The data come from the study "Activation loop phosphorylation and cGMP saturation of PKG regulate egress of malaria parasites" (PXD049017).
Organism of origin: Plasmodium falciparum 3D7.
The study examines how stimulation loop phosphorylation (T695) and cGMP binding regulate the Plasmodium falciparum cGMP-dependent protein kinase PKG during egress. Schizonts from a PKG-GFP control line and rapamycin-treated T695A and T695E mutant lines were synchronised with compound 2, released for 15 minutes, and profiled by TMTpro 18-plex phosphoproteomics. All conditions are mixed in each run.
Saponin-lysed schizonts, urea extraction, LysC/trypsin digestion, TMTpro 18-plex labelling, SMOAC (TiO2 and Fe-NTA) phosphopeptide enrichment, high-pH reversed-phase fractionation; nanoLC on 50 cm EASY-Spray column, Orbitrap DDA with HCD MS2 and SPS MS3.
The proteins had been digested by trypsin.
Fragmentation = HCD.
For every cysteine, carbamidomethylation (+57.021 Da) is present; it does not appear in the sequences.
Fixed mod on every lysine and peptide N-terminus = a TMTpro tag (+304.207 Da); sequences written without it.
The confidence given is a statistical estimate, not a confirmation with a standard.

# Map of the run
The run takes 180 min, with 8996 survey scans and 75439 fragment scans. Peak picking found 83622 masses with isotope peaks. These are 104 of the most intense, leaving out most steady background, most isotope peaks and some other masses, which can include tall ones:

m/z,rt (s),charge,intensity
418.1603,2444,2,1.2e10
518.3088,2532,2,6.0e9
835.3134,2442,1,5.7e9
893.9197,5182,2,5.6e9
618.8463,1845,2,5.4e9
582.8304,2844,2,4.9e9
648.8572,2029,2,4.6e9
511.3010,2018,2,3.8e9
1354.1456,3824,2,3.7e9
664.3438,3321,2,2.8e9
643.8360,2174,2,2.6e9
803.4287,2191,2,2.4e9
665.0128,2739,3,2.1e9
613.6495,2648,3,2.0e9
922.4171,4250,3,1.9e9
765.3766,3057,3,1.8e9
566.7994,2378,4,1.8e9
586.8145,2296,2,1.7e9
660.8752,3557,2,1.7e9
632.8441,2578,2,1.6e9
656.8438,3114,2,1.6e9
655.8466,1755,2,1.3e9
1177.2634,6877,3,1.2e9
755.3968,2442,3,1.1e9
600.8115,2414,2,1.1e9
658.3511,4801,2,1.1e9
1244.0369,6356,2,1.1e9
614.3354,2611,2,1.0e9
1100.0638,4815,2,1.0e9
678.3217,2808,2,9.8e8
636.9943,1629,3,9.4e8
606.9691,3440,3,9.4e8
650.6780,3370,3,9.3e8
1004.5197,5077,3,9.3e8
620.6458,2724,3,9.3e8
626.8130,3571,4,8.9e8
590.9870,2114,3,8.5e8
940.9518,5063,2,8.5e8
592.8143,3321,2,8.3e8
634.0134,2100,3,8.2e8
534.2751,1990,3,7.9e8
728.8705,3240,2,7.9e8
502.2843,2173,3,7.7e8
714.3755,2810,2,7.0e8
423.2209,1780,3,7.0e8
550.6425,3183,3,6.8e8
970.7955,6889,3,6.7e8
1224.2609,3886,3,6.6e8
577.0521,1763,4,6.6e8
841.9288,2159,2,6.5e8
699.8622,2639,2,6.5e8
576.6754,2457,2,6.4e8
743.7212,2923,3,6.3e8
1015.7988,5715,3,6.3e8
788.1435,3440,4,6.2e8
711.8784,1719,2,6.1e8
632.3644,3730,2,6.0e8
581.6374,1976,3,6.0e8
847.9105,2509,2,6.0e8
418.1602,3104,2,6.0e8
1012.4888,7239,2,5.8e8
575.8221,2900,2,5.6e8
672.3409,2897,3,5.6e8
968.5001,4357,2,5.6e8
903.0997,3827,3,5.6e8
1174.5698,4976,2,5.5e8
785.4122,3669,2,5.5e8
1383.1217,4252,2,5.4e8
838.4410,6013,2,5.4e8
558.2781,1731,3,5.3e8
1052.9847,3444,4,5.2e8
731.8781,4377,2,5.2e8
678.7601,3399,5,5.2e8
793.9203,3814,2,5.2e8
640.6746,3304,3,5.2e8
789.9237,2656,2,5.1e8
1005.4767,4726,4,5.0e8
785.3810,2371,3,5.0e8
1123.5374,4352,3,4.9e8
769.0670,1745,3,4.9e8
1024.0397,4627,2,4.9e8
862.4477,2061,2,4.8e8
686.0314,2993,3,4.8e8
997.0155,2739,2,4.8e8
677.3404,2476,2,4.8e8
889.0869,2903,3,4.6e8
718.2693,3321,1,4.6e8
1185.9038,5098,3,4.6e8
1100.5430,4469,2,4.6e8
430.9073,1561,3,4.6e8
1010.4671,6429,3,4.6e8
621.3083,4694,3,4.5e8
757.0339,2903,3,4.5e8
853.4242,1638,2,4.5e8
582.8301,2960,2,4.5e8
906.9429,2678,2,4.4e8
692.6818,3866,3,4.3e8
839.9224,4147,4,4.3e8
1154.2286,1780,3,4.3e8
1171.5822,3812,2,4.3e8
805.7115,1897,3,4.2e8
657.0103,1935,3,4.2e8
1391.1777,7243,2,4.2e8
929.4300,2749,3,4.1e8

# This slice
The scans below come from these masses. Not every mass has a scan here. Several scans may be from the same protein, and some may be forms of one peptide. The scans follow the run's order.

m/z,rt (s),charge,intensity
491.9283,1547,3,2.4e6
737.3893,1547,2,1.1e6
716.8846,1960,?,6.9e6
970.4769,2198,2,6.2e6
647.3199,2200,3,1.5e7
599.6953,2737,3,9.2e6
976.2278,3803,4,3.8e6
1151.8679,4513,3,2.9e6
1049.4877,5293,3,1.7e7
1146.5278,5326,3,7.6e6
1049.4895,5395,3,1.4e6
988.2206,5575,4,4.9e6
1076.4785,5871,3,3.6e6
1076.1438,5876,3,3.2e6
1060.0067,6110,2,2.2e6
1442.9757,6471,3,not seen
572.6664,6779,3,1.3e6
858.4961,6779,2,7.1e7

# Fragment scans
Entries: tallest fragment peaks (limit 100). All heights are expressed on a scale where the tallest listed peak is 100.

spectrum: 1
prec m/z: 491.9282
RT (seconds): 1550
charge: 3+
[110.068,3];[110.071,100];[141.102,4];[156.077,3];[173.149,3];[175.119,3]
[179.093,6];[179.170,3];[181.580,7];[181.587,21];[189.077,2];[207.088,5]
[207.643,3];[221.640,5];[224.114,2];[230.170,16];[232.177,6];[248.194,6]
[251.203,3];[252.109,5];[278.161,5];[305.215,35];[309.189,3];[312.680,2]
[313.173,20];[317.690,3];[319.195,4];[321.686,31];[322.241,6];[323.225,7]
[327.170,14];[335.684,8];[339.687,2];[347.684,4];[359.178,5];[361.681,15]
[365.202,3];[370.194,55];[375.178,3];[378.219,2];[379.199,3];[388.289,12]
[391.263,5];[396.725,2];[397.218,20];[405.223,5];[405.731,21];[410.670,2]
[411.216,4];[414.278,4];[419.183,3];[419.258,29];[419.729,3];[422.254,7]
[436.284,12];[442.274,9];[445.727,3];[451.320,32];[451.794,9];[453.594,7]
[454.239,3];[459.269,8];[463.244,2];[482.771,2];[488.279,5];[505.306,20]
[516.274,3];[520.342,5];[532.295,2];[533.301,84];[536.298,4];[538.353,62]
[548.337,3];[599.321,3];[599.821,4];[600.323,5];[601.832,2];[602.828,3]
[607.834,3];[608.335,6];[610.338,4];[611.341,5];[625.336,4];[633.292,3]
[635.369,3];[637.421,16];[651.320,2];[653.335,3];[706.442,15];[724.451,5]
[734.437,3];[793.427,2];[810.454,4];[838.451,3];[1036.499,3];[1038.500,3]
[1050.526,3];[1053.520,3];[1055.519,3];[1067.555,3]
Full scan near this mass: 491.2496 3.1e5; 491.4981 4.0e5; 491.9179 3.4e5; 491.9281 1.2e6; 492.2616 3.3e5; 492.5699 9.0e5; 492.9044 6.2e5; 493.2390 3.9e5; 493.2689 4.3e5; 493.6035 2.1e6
Assigned peaks:
| m/z | ion |
|---|---|
| 110.071 | imm(H) |
| 533.301 | b2 |
| 538.353 | y2 |
| 370.194 | b4-98^2 |
| 305.215 | tag ion |
| 451.320 | y1 |
| 419.258 | b1 |
| 505.306 | a2 |
| 637.421 | y3 |
| 706.442 | y4-98 |
| 327.170 | b3-17^2 |
| 335.684 | b3^2 |
| 459.269 | precursor-98^3 |
| 422.254 | y5-98^2 |
| 520.342 | y2-18 |
| 252.109 | NH internal |
| 391.263 | a1 |
| 419.183 | b4^2 |
| 838.451 | b5-98 |
| 419.729 | b5-98^2 |
| 1055.519 | y6 |
| 1038.500 | y6-17 |
| 653.335 | b3-17 |
| 516.274 | b2-17 |
| 224.114 | NH-28 internal |
| 463.244 | b6-98^2 |
| 410.670 | b4-17^2 |
Rank 1: NNHS[Phospho]VSK
Estimated probability: 0.99
From: Crossover junction endonuclease MUS81 (PF3D7_1449400, Q8IKY1)

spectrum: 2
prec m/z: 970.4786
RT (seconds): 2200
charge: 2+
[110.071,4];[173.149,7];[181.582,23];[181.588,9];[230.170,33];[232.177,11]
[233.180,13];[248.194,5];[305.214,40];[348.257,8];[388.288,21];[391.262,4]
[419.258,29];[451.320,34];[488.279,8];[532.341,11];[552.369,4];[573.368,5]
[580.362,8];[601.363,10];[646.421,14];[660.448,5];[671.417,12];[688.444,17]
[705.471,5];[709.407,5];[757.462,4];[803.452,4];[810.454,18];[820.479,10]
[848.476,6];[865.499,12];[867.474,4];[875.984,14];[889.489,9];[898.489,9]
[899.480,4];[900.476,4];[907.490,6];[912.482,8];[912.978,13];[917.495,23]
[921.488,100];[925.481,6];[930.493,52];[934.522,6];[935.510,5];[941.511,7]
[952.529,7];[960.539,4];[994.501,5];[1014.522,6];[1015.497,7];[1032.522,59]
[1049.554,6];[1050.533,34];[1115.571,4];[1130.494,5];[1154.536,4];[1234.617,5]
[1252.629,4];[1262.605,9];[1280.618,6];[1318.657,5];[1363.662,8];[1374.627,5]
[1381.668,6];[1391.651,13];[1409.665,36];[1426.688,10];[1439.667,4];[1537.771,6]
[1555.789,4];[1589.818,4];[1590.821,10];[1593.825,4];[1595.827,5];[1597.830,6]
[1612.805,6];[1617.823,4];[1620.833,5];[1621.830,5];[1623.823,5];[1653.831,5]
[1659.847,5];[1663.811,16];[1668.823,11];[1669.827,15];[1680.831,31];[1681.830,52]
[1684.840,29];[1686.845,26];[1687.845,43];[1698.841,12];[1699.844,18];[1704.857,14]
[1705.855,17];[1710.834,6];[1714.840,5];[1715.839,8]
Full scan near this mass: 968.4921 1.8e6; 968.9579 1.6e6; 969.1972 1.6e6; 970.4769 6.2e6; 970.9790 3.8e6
Assigned peaks:
| m/z | ion |
|---|---|
| 921.488 | precursor-98^2 |
| 1032.522 | b6-98 |
| 305.214 | tag ion |
| 451.320 | y1 |
| 419.258 | b1 |
| 917.495 | b5-98 |
| 810.454 | y4 |
| 688.444 | b3 |
| 1391.651 | b9-98 |
| 671.417 | b3-17 |
| 532.341 | b2 |
| 820.479 | a4 |
| 1262.605 | b8-98 |
| 580.362 | y2 |
| 925.481 | y5 |
| 848.476 | b4 |
| 994.501 | y6-98 |
| 709.407 | y3 |
| 660.448 | a3 |
| 1130.494 | b6 |
| 1154.536 | y7-98 |
| 391.262 | a1 |
Rank 1: NLRCS[Phospho]DTEEK
Estimated probability: 0.99
From: Crossover junction endonuclease MUS81 (PF3D7_1449400, Q8IKY1)

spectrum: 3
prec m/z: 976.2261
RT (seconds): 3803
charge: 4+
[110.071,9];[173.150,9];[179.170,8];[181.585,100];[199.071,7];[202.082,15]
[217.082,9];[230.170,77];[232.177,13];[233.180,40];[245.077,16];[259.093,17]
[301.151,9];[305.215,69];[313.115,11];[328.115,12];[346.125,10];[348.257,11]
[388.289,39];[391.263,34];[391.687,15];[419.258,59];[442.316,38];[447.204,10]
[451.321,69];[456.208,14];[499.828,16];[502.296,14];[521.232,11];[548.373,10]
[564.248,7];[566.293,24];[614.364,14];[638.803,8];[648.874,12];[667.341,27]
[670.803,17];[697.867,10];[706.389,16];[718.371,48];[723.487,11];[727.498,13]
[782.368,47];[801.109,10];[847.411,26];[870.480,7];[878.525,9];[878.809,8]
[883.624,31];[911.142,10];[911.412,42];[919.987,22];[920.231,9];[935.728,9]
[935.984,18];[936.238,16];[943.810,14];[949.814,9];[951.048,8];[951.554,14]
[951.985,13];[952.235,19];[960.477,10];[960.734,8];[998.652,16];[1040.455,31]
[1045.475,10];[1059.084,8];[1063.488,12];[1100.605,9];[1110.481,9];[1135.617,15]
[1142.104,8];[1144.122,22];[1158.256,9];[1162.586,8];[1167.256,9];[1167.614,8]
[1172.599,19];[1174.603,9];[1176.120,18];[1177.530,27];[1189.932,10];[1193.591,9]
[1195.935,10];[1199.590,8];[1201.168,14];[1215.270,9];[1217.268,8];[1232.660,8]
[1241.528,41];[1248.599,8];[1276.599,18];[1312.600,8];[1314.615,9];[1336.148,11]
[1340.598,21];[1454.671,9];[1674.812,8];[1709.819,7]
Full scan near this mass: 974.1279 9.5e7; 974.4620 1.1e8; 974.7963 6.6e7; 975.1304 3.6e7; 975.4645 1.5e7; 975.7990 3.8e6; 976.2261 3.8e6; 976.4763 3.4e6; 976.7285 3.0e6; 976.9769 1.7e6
Assigned peaks:
| m/z | ion |
|---|---|
| 451.321 | y1 |
| 305.215 | tag ion |
| 419.258 | b1 |
| 718.371 | b4-64 |
| 782.368 | b4 |
| 911.412 | b5 |
| 1241.528 | b8 |
| 442.316 | y2^2 |
| 391.263 | a1 |
| 883.624 | y2 |
| 1040.455 | b6 |
| 667.341 | b3 |
| 1177.530 | b8-64 |
| 847.411 | b5-64 |
| 566.293 | b2 |
| 1340.598 | b9 |
| 1172.599 | y12-18^2 |
| 1176.120 | y13-98^2 |
| 1276.599 | b9-64 |
| 998.652 | y3 |
| 499.828 | y3^2 |
| 706.389 | y7-98^2 |
| 951.554 | y9-98^2 M+1 |
| 614.364 | y5^2 |
| 502.296 | b2-64 |
| 648.874 | y6-98^2 |
| 328.115 | TDE-18 internal |
| 1063.488 | b7-64 |
| 346.125 | TDE internal |
| 697.867 | y6^2 |
| 301.151 | SNV internal |
| 1059.084 | y11-98^2 |
| 1312.600 | a9 |
| 951.048 | y9-98^2 |
| 1232.660 | y14-98^2 |
Rank 1: NM[Oxidation]TDEESNVISM[Oxidation]SEGKDS[Phospho]NDDKK
Estimated probability: 0.99
From: Palmitoyltransferase (PF3D7_0528400, Q8I3I3)

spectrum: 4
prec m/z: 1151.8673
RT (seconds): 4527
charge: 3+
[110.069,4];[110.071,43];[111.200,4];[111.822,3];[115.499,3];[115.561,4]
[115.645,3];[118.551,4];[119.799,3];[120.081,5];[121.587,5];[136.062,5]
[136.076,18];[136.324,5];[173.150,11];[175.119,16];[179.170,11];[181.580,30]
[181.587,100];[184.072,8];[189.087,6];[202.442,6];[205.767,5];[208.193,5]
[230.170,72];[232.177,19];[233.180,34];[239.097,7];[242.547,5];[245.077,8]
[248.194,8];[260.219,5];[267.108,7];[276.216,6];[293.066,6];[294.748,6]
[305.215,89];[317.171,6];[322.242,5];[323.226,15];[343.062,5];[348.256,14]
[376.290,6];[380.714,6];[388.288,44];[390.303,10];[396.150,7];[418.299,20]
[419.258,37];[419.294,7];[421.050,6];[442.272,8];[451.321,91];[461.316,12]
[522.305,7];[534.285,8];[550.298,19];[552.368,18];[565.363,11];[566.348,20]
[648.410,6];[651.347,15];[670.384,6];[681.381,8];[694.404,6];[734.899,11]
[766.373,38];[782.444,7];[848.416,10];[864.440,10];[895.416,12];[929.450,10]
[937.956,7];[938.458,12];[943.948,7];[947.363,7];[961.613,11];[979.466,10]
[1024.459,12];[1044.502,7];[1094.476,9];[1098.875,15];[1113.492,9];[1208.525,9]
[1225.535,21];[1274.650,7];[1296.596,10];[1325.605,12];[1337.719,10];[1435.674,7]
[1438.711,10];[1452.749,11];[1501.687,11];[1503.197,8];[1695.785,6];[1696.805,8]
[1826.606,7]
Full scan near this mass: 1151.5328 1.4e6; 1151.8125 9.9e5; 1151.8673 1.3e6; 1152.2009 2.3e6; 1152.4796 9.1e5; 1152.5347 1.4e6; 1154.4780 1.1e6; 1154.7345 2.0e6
Assigned peaks:
| m/z | ion |
|---|---|
| 451.321 | y1 |
| 305.215 | tag ion |
| 766.373 | b4 |
| 419.258 | b1 |
| 1225.535 | b8 |
| 566.348 | y2 |
| 550.298 | b2 |
| 651.347 | b3 |
| 895.416 | b5 |
| 1024.459 | b6 |
| 734.899 | y8-98^2 |
| 864.440 | y5-98 |
| 979.466 | y6-98 |
| 848.416 | y9^2 |
| 681.381 | y3 |
| 522.305 | a2 |
Rank 1: NMTDEESNVISM[Oxidation]SEGKDS[Phospho]NDDK
Estimated probability: 0.98
From: Palmitoyltransferase (PF3D7_0528400, Q8I3I3)

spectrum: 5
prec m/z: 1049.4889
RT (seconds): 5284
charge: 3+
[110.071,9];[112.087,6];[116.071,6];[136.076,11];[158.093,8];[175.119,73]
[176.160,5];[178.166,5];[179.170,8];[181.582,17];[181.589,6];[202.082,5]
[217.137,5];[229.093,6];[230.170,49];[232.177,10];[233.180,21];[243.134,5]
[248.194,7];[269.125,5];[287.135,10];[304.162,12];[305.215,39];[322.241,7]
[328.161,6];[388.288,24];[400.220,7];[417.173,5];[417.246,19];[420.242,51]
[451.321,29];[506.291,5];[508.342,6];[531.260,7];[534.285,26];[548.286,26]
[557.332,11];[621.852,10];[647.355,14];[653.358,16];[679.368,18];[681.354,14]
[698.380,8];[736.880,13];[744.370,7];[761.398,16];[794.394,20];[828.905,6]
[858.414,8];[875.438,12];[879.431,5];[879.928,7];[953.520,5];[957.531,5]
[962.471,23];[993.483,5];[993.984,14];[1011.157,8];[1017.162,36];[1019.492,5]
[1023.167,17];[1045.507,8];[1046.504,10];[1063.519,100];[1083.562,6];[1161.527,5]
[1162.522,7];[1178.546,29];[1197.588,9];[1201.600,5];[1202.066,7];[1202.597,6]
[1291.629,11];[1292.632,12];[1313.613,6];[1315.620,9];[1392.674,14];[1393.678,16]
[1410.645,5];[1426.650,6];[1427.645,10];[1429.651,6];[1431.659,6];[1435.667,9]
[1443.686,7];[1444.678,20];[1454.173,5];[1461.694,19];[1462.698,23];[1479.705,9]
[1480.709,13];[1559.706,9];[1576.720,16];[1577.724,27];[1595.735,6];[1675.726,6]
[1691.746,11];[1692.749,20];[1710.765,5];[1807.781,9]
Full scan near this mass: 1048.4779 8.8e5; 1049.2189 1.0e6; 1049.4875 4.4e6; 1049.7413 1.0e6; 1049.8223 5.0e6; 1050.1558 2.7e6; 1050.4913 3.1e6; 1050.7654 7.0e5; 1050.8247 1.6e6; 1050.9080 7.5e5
Assigned peaks:
| m/z | ion |
|---|---|
| 1063.519 | y9 |
| 175.119 | y1 |
| 420.242 | b1 |
| 305.215 | tag ion |
| 1178.546 | y10 |
| 1577.724 | y14-98 M+1 |
| 548.286 | y4 |
| 534.285 | b2 |
| 962.471 | y8 |
| 1462.698 | y13-98 M+1 |
| 794.394 | b8^2 |
| 1692.749 | y15-98 M+1 |
| 1461.694 | y13-98 |
| 417.246 | y3 |
| 679.368 | b6^2 |
| 653.358 | a3 |
| 1393.678 | y12 M+1 |
| 1576.720 | y14-98 |
| 761.398 | y6 |
| 1392.674 | y12 |
| 681.354 | b3 |
| 647.355 | y5 |
| 736.880 | b7^2 |
| 1292.632 | y11 M+1 |
| 304.162 | y2 |
| 875.438 | y7 |
| 1291.629 | y11 |
| 557.332 | b4^2 |
| 1691.746 | y15-98 |
| 621.852 | b5^2 |
| 1046.504 | y9-17 |
| 287.135 | y2-17 |
| 158.093 | y1-17 |
| 858.414 | y7-17 |
| 1045.507 | y9-18 |
| 879.928 | b10-98^2 M+1 |
| 531.260 | y4-17 |
| 1162.522 | y10-17 M+1 |
| 744.370 | y6-17 |
| 400.220 | y3-17 |
| 828.905 | b9-98^2 |
| 229.093 | NN internal |
| 328.161 | NNV internal |
| 112.087 | imm(R-17) |
| 202.082 | SN internal |
| 417.173 | TSNN internal |
| 506.291 | a2 |
| 1161.527 | y10-17 |
| 879.431 | b10-98^2 |
| 243.134 | LE internal |
| 993.483 | b12-98^2 |
Rank 1: DNFKEDDDS[Phospho]TLDTSNNVMLER
Estimated probability: 0.98
From: Palmitoyltransferase (PF3D7_0528400, Q8I3I3)

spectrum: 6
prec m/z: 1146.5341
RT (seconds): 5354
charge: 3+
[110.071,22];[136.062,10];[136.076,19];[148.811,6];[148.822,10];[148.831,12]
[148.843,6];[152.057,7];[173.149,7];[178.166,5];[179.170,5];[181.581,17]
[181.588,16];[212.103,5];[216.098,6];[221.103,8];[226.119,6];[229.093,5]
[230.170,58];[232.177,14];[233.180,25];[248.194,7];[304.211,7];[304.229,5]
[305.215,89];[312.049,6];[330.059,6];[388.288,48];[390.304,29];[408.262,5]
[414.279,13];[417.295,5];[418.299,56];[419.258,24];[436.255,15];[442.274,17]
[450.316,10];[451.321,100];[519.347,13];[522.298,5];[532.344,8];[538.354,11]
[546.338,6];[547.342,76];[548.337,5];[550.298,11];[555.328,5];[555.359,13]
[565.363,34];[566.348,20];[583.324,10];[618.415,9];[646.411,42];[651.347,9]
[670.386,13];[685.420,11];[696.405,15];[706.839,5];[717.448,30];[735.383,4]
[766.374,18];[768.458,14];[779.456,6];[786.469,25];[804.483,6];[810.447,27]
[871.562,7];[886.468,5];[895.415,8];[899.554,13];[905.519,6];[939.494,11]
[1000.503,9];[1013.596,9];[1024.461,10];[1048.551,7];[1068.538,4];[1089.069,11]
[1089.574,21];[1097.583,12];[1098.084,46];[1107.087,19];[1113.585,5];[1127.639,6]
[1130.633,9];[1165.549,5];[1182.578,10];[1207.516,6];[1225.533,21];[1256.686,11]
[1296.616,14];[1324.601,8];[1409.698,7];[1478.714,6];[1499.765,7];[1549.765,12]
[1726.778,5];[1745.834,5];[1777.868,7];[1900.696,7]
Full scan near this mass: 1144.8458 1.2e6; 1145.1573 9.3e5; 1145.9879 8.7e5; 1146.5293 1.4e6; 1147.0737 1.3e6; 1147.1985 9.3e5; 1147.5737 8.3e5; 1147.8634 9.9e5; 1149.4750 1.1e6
Assigned peaks:
| m/z | ion |
|---|---|
| 451.321 | y1 |
| 305.215 | tag ion |
| 419.258 | b1 |
| 1225.533 | b8 |
| 566.348 | y2 |
| 766.374 | b4 |
| 1296.616 | a9 |
| 550.298 | b2 |
| 1024.461 | b6 |
| 651.347 | b3 |
| 895.415 | b5 |
| 1324.601 | b9 |
| 1207.516 | b8-18 |
| 548.337 | y2-18 |
Rank 1: NMTDEESNVISMSEGKDS[Phospho]NDDK
Estimated probability: 0.40
Close rivals: NMTDEESNVIS[Phospho]MSEGKDSNDDK, probability 0.25; NMTDEESNVISMS[Phospho]EGKDSNDDK, probability 0.20
The fragments leave the site open.
From: Palmitoyltransferase (PF3D7_0528400, Q8I3I3)

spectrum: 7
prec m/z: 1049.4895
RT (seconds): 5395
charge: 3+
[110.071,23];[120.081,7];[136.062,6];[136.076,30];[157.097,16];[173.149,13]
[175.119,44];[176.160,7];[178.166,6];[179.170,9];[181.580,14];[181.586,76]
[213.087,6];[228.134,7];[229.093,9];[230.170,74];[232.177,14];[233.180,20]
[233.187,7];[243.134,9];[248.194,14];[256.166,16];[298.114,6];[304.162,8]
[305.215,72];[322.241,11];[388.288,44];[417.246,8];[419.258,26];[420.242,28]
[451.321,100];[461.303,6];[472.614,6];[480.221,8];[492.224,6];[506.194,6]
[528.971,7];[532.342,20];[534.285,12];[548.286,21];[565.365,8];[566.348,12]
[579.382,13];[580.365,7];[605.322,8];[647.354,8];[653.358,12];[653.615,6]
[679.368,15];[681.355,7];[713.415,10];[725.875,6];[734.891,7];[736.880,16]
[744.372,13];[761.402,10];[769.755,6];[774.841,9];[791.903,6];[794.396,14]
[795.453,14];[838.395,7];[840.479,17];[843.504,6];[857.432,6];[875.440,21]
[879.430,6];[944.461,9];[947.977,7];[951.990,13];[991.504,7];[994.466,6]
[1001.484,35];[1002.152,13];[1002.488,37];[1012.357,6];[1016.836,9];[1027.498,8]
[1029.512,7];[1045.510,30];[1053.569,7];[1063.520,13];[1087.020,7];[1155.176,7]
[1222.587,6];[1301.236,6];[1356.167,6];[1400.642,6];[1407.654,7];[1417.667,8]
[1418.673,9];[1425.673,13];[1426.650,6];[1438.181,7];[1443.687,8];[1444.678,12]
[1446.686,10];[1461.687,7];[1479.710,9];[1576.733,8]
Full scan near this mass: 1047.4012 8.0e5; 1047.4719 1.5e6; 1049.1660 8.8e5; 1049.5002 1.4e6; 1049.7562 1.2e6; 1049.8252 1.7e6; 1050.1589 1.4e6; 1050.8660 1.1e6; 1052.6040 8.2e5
Same precursor as scan 5, but 2 min later. A modification may sit on another residue here, which would move the fragments between the two sites. Recurring here: that scan's b8^2, y1, y2, y3, y4, y5, y6 and y7.
Assigned peaks:
| m/z | ion |
|---|---|
| 305.215 | tag ion |
| 175.119 | y1 |
| 1002.488 | b12^2 |
| 1045.510 | y9-98 |
| 420.242 | b1 |
| 548.286 | y4 |
| 875.440 | y7 |
| 736.880 | b7^2 |
| 679.368 | b6^2 |
| 794.396 | b8^2 |
| 744.372 | y6-17 |
| 534.285 | b2 |
| 653.358 | a3 |
| 761.402 | y6 |
| 1016.836 | precursor-98^3 |
| 944.461 | y8-98 |
| 1576.733 | y14-98 |
| 647.354 | y5 |
| 417.246 | y3 |
| 304.162 | y2 |
| 681.355 | b3 |
| 120.081 | imm(F) |
| 857.432 | y7-18 |
| 879.430 | b10-18^2 |
Rank 1: DNFKEDDDSTLDTS[Phospho]NNVMLER
Estimated probability: 0.65
Close rivals: DNFKEDDDS[Phospho]TLDTSNNVMLER, probability 0.15; DNFKEDDDST[Phospho]LDTSNNVMLER, probability 0.15
The fragments leave the site open.
From: Palmitoyltransferase (PF3D7_0528400, Q8I3I3)

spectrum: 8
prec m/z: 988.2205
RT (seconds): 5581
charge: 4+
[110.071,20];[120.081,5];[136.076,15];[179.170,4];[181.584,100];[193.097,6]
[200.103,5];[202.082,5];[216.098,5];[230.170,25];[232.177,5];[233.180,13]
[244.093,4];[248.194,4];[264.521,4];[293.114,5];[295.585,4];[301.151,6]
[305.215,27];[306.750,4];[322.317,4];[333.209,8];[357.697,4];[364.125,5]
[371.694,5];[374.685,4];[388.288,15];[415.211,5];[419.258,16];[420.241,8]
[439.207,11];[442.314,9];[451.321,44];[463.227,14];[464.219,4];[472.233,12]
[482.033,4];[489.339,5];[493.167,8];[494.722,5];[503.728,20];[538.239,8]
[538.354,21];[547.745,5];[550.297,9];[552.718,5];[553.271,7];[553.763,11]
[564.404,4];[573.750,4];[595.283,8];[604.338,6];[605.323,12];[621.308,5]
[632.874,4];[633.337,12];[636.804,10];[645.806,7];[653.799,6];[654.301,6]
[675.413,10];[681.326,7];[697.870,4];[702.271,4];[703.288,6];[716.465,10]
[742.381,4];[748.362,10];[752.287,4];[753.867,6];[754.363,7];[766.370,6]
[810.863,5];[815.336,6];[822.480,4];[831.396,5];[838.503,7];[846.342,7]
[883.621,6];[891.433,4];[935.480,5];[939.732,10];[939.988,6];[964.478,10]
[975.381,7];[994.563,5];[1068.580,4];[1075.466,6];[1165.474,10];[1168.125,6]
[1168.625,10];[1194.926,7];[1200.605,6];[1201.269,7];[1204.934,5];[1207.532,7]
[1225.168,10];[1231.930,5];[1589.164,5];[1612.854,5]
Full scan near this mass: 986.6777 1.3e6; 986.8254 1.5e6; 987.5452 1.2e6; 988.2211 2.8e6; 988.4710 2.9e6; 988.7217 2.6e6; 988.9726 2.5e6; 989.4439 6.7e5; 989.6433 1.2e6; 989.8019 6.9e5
Assigned peaks:
| m/z | ion |
|---|---|
| 451.321 | y1 |
| 305.215 | tag ion |
| 419.258 | b1 |
| 633.337 | b3-98 |
| 1168.625 | y13-98^2 M+1 |
| 748.362 | b4-98 |
| 442.314 | y2^2 |
| 550.297 | b2 |
| 846.342 | b4 |
| 975.381 | b5 |
| 1207.532 | b8-98 |
| 883.621 | y2 |
| 1168.125 | y13-98^2 |
Rank 1: NMT[Phospho]DEESNVISMSEGKDS[Phospho]NDDKK
Estimated probability: 0.45
Close rivals: NMT[Phospho]DEESNVISMS[Phospho]EGKDSNDDKK, probability 0.25; NMT[Phospho]DEESNVIS[Phospho]MSEGKDSNDDKK, probability 0.20
The fragments leave the site open.
From: Palmitoyltransferase (PF3D7_0528400, Q8I3I3)

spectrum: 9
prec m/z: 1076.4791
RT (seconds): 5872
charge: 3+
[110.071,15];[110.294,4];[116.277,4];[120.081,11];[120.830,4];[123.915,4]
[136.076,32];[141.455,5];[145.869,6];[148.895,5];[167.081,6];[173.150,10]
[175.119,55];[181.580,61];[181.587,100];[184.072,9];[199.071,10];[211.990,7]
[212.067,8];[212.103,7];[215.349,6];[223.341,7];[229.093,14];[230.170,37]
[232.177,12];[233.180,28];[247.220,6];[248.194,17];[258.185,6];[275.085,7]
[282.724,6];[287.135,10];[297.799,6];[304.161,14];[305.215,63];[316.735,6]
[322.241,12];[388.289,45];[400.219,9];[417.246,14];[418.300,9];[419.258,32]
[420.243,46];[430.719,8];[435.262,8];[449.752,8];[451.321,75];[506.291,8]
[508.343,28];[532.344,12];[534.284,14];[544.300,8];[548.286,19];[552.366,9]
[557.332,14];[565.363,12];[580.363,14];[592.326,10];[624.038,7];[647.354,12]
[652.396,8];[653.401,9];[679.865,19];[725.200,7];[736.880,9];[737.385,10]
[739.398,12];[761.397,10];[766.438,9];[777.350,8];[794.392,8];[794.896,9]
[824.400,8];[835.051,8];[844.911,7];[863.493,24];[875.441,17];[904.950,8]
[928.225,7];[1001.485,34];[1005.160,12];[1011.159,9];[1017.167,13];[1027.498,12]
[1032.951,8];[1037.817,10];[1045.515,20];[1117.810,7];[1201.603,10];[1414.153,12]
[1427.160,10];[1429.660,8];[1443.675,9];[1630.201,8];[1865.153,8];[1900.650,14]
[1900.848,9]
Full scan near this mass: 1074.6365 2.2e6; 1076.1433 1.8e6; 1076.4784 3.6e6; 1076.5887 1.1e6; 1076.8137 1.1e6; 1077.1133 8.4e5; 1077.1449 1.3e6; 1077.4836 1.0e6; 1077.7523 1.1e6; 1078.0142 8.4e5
Assigned peaks:
| m/z | ion |
|---|---|
| 305.215 | tag ion |
| 175.119 | y1 |
| 420.243 | b1 |
| 1045.515 | y9-98 |
| 548.286 | y4 |
| 875.441 | y7 |
| 417.246 | y3 |
| 557.332 | b4^2 |
| 534.284 | b2 |
| 304.161 | y2 |
| 647.354 | y5 |
| 120.081 | imm(F) |
| 287.135 | y2-17 |
| 761.397 | y6 |
| 737.385 | b7^2 M+1 |
| 400.219 | y3-17 |
| 794.896 | b8^2 M+1 |
| 736.880 | b7^2 |
| 794.392 | b8^2 |
| 506.291 | a2 |
Rank 1: DNFKEDDDS[Phospho]TLDTS[Phospho]NNVMLER with an M+1 precursor
Estimated probability: 0.40
Close rivals: DNFKEDDDST[Phospho]LDTS[Phospho]NNVMLER with an M+1 precursor, probability 0.25; DNFKEDDDS[Phospho]TLDT[Phospho]SNNVMLER with an M+1 precursor, probability 0.20; DNFKEDDDST[Phospho]LDT[Phospho]SNNVMLER with an M+1 precursor, probability 0.10
The fragments leave the site open.
From: Palmitoyltransferase (PF3D7_0528400, Q8I3I3)

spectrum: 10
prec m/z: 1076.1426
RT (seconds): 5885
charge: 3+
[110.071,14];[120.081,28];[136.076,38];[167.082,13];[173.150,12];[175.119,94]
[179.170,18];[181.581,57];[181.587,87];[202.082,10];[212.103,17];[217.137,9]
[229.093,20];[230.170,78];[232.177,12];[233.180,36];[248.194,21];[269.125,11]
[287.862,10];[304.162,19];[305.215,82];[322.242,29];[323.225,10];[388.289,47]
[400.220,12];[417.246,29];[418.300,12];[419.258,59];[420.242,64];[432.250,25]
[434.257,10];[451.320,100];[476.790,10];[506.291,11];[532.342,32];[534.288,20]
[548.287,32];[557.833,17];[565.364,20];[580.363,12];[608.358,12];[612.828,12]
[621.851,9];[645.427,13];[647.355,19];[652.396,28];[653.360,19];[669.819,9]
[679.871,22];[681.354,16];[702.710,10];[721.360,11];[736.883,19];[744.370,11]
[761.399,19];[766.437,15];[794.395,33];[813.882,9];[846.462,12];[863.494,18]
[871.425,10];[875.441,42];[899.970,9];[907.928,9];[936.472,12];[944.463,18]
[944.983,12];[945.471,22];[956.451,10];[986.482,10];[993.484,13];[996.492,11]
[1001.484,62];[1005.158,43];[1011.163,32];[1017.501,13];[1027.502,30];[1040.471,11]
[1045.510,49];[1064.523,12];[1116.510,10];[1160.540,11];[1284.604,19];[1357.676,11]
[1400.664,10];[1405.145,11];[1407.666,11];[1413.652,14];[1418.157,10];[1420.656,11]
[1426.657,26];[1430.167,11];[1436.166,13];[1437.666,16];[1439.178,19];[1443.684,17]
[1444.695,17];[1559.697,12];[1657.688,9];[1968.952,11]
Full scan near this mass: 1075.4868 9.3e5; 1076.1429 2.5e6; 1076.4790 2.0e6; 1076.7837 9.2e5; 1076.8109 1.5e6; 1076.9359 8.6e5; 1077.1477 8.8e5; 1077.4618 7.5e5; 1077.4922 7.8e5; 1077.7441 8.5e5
Against scan 5, this peptide measures about 79.96 Da heavier. Shared peaks include scan 5's b8^2, y1, y2, y3, y4, y5, y6 and y7.
Assigned peaks:
| m/z | ion |
|---|---|
| 175.119 | y1 |
| 305.215 | tag ion |
| 420.242 | b1 |
| 1045.510 | y9-98 |
| 875.441 | y7 |
| 794.395 | b8^2 |
| 548.287 | y4 |
| 417.246 | y3 |
| 120.081 | imm(F) |
| 534.288 | b2 |
| 761.399 | y6 |
| 647.355 | y5 |
| 304.162 | y2 |
| 736.883 | b7^2 |
| 653.360 | a3 |
| 944.463 | y8-98 |
| 681.354 | b3 |
| 993.484 | b12-98^2 |
| 400.220 | y3-17 |
| 1160.540 | y10-98 |
| 744.370 | y6-17 |
| 506.291 | a2 |
| 621.851 | b5^2 |
Rank 1: DNFKEDDDS[Phospho]TLDTS[Phospho]NNVMLER
Estimated probability: 0.60
Close rivals: DNFKEDDDST[Phospho]LDTS[Phospho]NNVMLER, probability 0.35
The fragments leave the site open.
From: Palmitoyltransferase (PF3D7_0528400, Q8I3I3)

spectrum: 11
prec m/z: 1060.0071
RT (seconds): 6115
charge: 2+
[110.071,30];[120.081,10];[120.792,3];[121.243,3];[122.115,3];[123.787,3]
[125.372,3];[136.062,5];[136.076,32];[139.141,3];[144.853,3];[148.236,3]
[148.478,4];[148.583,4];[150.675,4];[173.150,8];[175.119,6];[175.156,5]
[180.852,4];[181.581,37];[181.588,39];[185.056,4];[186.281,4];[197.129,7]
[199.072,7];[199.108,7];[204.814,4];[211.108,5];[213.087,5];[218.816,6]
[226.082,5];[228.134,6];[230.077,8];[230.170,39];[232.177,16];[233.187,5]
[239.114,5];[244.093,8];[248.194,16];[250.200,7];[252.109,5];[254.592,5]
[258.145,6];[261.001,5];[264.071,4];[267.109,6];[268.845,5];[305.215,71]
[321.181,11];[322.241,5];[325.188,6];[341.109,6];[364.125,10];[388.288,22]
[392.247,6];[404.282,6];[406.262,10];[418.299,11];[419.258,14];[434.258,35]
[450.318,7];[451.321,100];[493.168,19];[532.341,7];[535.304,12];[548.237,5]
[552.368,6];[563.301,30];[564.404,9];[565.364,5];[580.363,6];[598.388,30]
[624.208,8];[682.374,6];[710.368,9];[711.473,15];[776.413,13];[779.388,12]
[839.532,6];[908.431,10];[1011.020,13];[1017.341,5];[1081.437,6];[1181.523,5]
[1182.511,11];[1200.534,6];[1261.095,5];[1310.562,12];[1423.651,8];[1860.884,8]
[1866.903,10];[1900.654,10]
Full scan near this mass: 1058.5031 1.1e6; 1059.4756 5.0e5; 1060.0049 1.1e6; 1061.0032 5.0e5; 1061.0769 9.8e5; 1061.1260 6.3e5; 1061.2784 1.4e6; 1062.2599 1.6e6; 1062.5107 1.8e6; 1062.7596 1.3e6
Assigned peaks:
| m/z | ion |
|---|---|
| 451.321 | y1 |
| 305.215 | tag ion |
| 434.258 | b1 |
| 598.388 | y2 |
| 563.301 | b2 |
| 711.473 | y3 |
| 1011.020 | precursor-98^2 |
| 1310.562 | b8-98 |
| 779.388 | b4-98 |
| 535.304 | a2 |
| 1182.511 | b7-98 |
| 120.081 | imm(F) |
| 406.262 | a1 |
| 908.431 | b5-98 |
| 710.368 | b3 |
| 1423.651 | b9-98 |
| 682.374 | a3 |
| 839.532 | y4 |
Rank 1: EEFS[Phospho]ECNQLFK
Estimated probability: 0.99
From: Crossover junction endonuclease MUS81 (PF3D7_1449400, Q8IKY1)

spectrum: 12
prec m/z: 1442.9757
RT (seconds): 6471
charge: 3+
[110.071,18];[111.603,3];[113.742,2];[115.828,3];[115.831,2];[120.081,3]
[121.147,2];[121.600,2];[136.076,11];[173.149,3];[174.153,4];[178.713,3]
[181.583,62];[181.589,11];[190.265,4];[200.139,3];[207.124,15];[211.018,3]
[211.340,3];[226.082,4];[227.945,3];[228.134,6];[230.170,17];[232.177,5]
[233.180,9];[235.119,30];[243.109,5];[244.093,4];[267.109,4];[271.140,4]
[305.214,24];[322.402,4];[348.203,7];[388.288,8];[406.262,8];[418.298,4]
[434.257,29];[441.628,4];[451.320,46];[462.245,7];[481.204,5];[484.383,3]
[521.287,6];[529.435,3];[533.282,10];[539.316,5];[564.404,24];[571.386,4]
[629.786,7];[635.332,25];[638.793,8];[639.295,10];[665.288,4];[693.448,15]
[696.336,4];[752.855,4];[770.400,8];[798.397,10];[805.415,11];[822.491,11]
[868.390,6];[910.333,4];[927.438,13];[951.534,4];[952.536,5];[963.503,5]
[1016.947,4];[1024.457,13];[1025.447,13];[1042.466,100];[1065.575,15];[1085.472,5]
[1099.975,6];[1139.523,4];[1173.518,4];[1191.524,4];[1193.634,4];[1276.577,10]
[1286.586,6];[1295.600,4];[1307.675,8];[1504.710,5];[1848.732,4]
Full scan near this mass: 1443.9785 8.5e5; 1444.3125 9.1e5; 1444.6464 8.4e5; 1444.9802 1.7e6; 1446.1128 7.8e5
Assigned peaks: no assignments
Rank 1: none found

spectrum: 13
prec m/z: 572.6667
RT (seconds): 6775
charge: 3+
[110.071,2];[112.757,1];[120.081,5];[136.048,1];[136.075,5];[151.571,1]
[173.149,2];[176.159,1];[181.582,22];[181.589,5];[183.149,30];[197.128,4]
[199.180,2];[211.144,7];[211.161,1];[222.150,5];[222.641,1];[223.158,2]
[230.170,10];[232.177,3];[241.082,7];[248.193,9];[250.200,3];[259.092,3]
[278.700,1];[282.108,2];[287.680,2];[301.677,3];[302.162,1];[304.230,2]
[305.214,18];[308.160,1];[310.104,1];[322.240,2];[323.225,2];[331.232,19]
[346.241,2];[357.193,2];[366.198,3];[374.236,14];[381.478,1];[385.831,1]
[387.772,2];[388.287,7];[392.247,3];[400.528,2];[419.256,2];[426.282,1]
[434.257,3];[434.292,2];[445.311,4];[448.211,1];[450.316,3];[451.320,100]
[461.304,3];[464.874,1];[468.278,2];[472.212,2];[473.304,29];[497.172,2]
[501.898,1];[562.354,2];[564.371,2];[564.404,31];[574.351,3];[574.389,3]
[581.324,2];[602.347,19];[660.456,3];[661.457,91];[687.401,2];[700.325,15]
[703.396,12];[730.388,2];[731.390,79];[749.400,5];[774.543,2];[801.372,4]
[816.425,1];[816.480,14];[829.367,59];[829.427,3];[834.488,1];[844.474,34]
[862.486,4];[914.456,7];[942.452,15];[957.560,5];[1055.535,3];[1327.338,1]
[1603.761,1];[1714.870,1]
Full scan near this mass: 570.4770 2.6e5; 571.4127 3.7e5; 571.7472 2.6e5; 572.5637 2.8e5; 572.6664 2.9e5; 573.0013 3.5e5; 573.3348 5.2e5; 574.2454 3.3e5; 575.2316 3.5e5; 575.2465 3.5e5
Assigned peaks:
| m/z | ion |
|---|---|
| 451.320 | y1 |
| 661.457 | y3 |
| 731.390 | b4-98 |
| 829.367 | b4 |
| 844.474 | b5-98 |
| 564.404 | y2 |
| 183.149 | IP-28 internal |
| 473.304 | b2-98 |
| 602.347 | b3-98 |
| 331.232 | y3^2 |
| 305.214 | tag ion |
| 942.452 | b5 |
| 700.325 | b3 |
| 241.082 | EE-18 internal |
| 914.456 | a5 |
| 211.144 | IP internal |
| 957.560 | b6-98 |
| 801.372 | a4 |
| 259.092 | EE internal |
| 1055.535 | b6 |
| 774.543 | y4 |
| 472.212 | b1 |
| 434.292 | y1-17 |
| 387.772 | y4^2 |
Rank 1: S[Phospho]VEEIIPIK
Estimated probability: 0.99
From: Palmitoyltransferase (PF3D7_0528400, Q8I3I3)

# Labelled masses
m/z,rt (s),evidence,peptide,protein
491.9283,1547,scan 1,NNHS[Phospho]VSK,Crossover junction endonuclease MUS81 (Q8IKY1)
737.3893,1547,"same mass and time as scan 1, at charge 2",NNHS[Phospho]VSK,Crossover junction endonuclease MUS81 (Q8IKY1)
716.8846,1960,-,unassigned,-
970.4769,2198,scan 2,NLRCS[Phospho]DTEEK,Crossover junction endonuclease MUS81 (Q8IKY1)
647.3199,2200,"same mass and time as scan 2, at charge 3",NLRCS[Phospho]DTEEK,Crossover junction endonuclease MUS81 (Q8IKY1)
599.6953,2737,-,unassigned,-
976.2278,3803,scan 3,NM[Oxidation]TDEESNVISM[Oxidation]SEGKDS[Phospho]NDDKK,Palmitoyltransferase (Q8I3I3)
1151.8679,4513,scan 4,NMTDEESNVISM[Oxidation]SEGKDS[Phospho]NDDK,Palmitoyltransferase (Q8I3I3)
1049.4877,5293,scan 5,DNFKEDDDS[Phospho]TLDTSNNVMLER,Palmitoyltransferase (Q8I3I3)
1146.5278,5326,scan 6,NMTDEESNVISMSEGKDS[Phospho]NDDK (site uncertain),Palmitoyltransferase (Q8I3I3)
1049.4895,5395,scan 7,DNFKEDDDSTLDTS[Phospho]NNVMLER (site uncertain),Palmitoyltransferase (Q8I3I3)
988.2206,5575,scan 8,NMT[Phospho]DEESNVISMSEGKDS[Phospho]NDDKK (site uncertain),Palmitoyltransferase (Q8I3I3)
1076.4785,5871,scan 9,DNFKEDDDS[Phospho]TLDTS[Phospho]NNVMLER with an M+1 precursor (site uncertain),Palmitoyltransferase (Q8I3I3)
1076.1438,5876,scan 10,DNFKEDDDS[Phospho]TLDTS[Phospho]NNVMLER (site uncertain),Palmitoyltransferase (Q8I3I3)
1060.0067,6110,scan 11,EEFS[Phospho]ECNQLFK,Crossover junction endonuclease MUS81 (Q8IKY1)
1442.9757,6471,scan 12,unassigned,-
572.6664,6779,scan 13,S[Phospho]VEEIIPIK,Palmitoyltransferase (Q8I3I3)
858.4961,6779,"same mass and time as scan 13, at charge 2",S[Phospho]VEEIIPIK,Palmitoyltransferase (Q8I3I3)

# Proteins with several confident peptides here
- Scans 1, 2 and 11: 3 peptides of Crossover junction endonuclease MUS81 (PF3D7_1449400, Q8IKY1). These scans cover residues 384-393, 481-491 and 943-949 of its 1271 residues.
- Scans 3, 4, 5, 6, 7, 8, 9, 10 and 13: 4 peptides of Palmitoyltransferase (PF3D7_0528400, Q8I3I3). These scans cover residues 13-35, 69-89 and 395-403 of its 406 residues.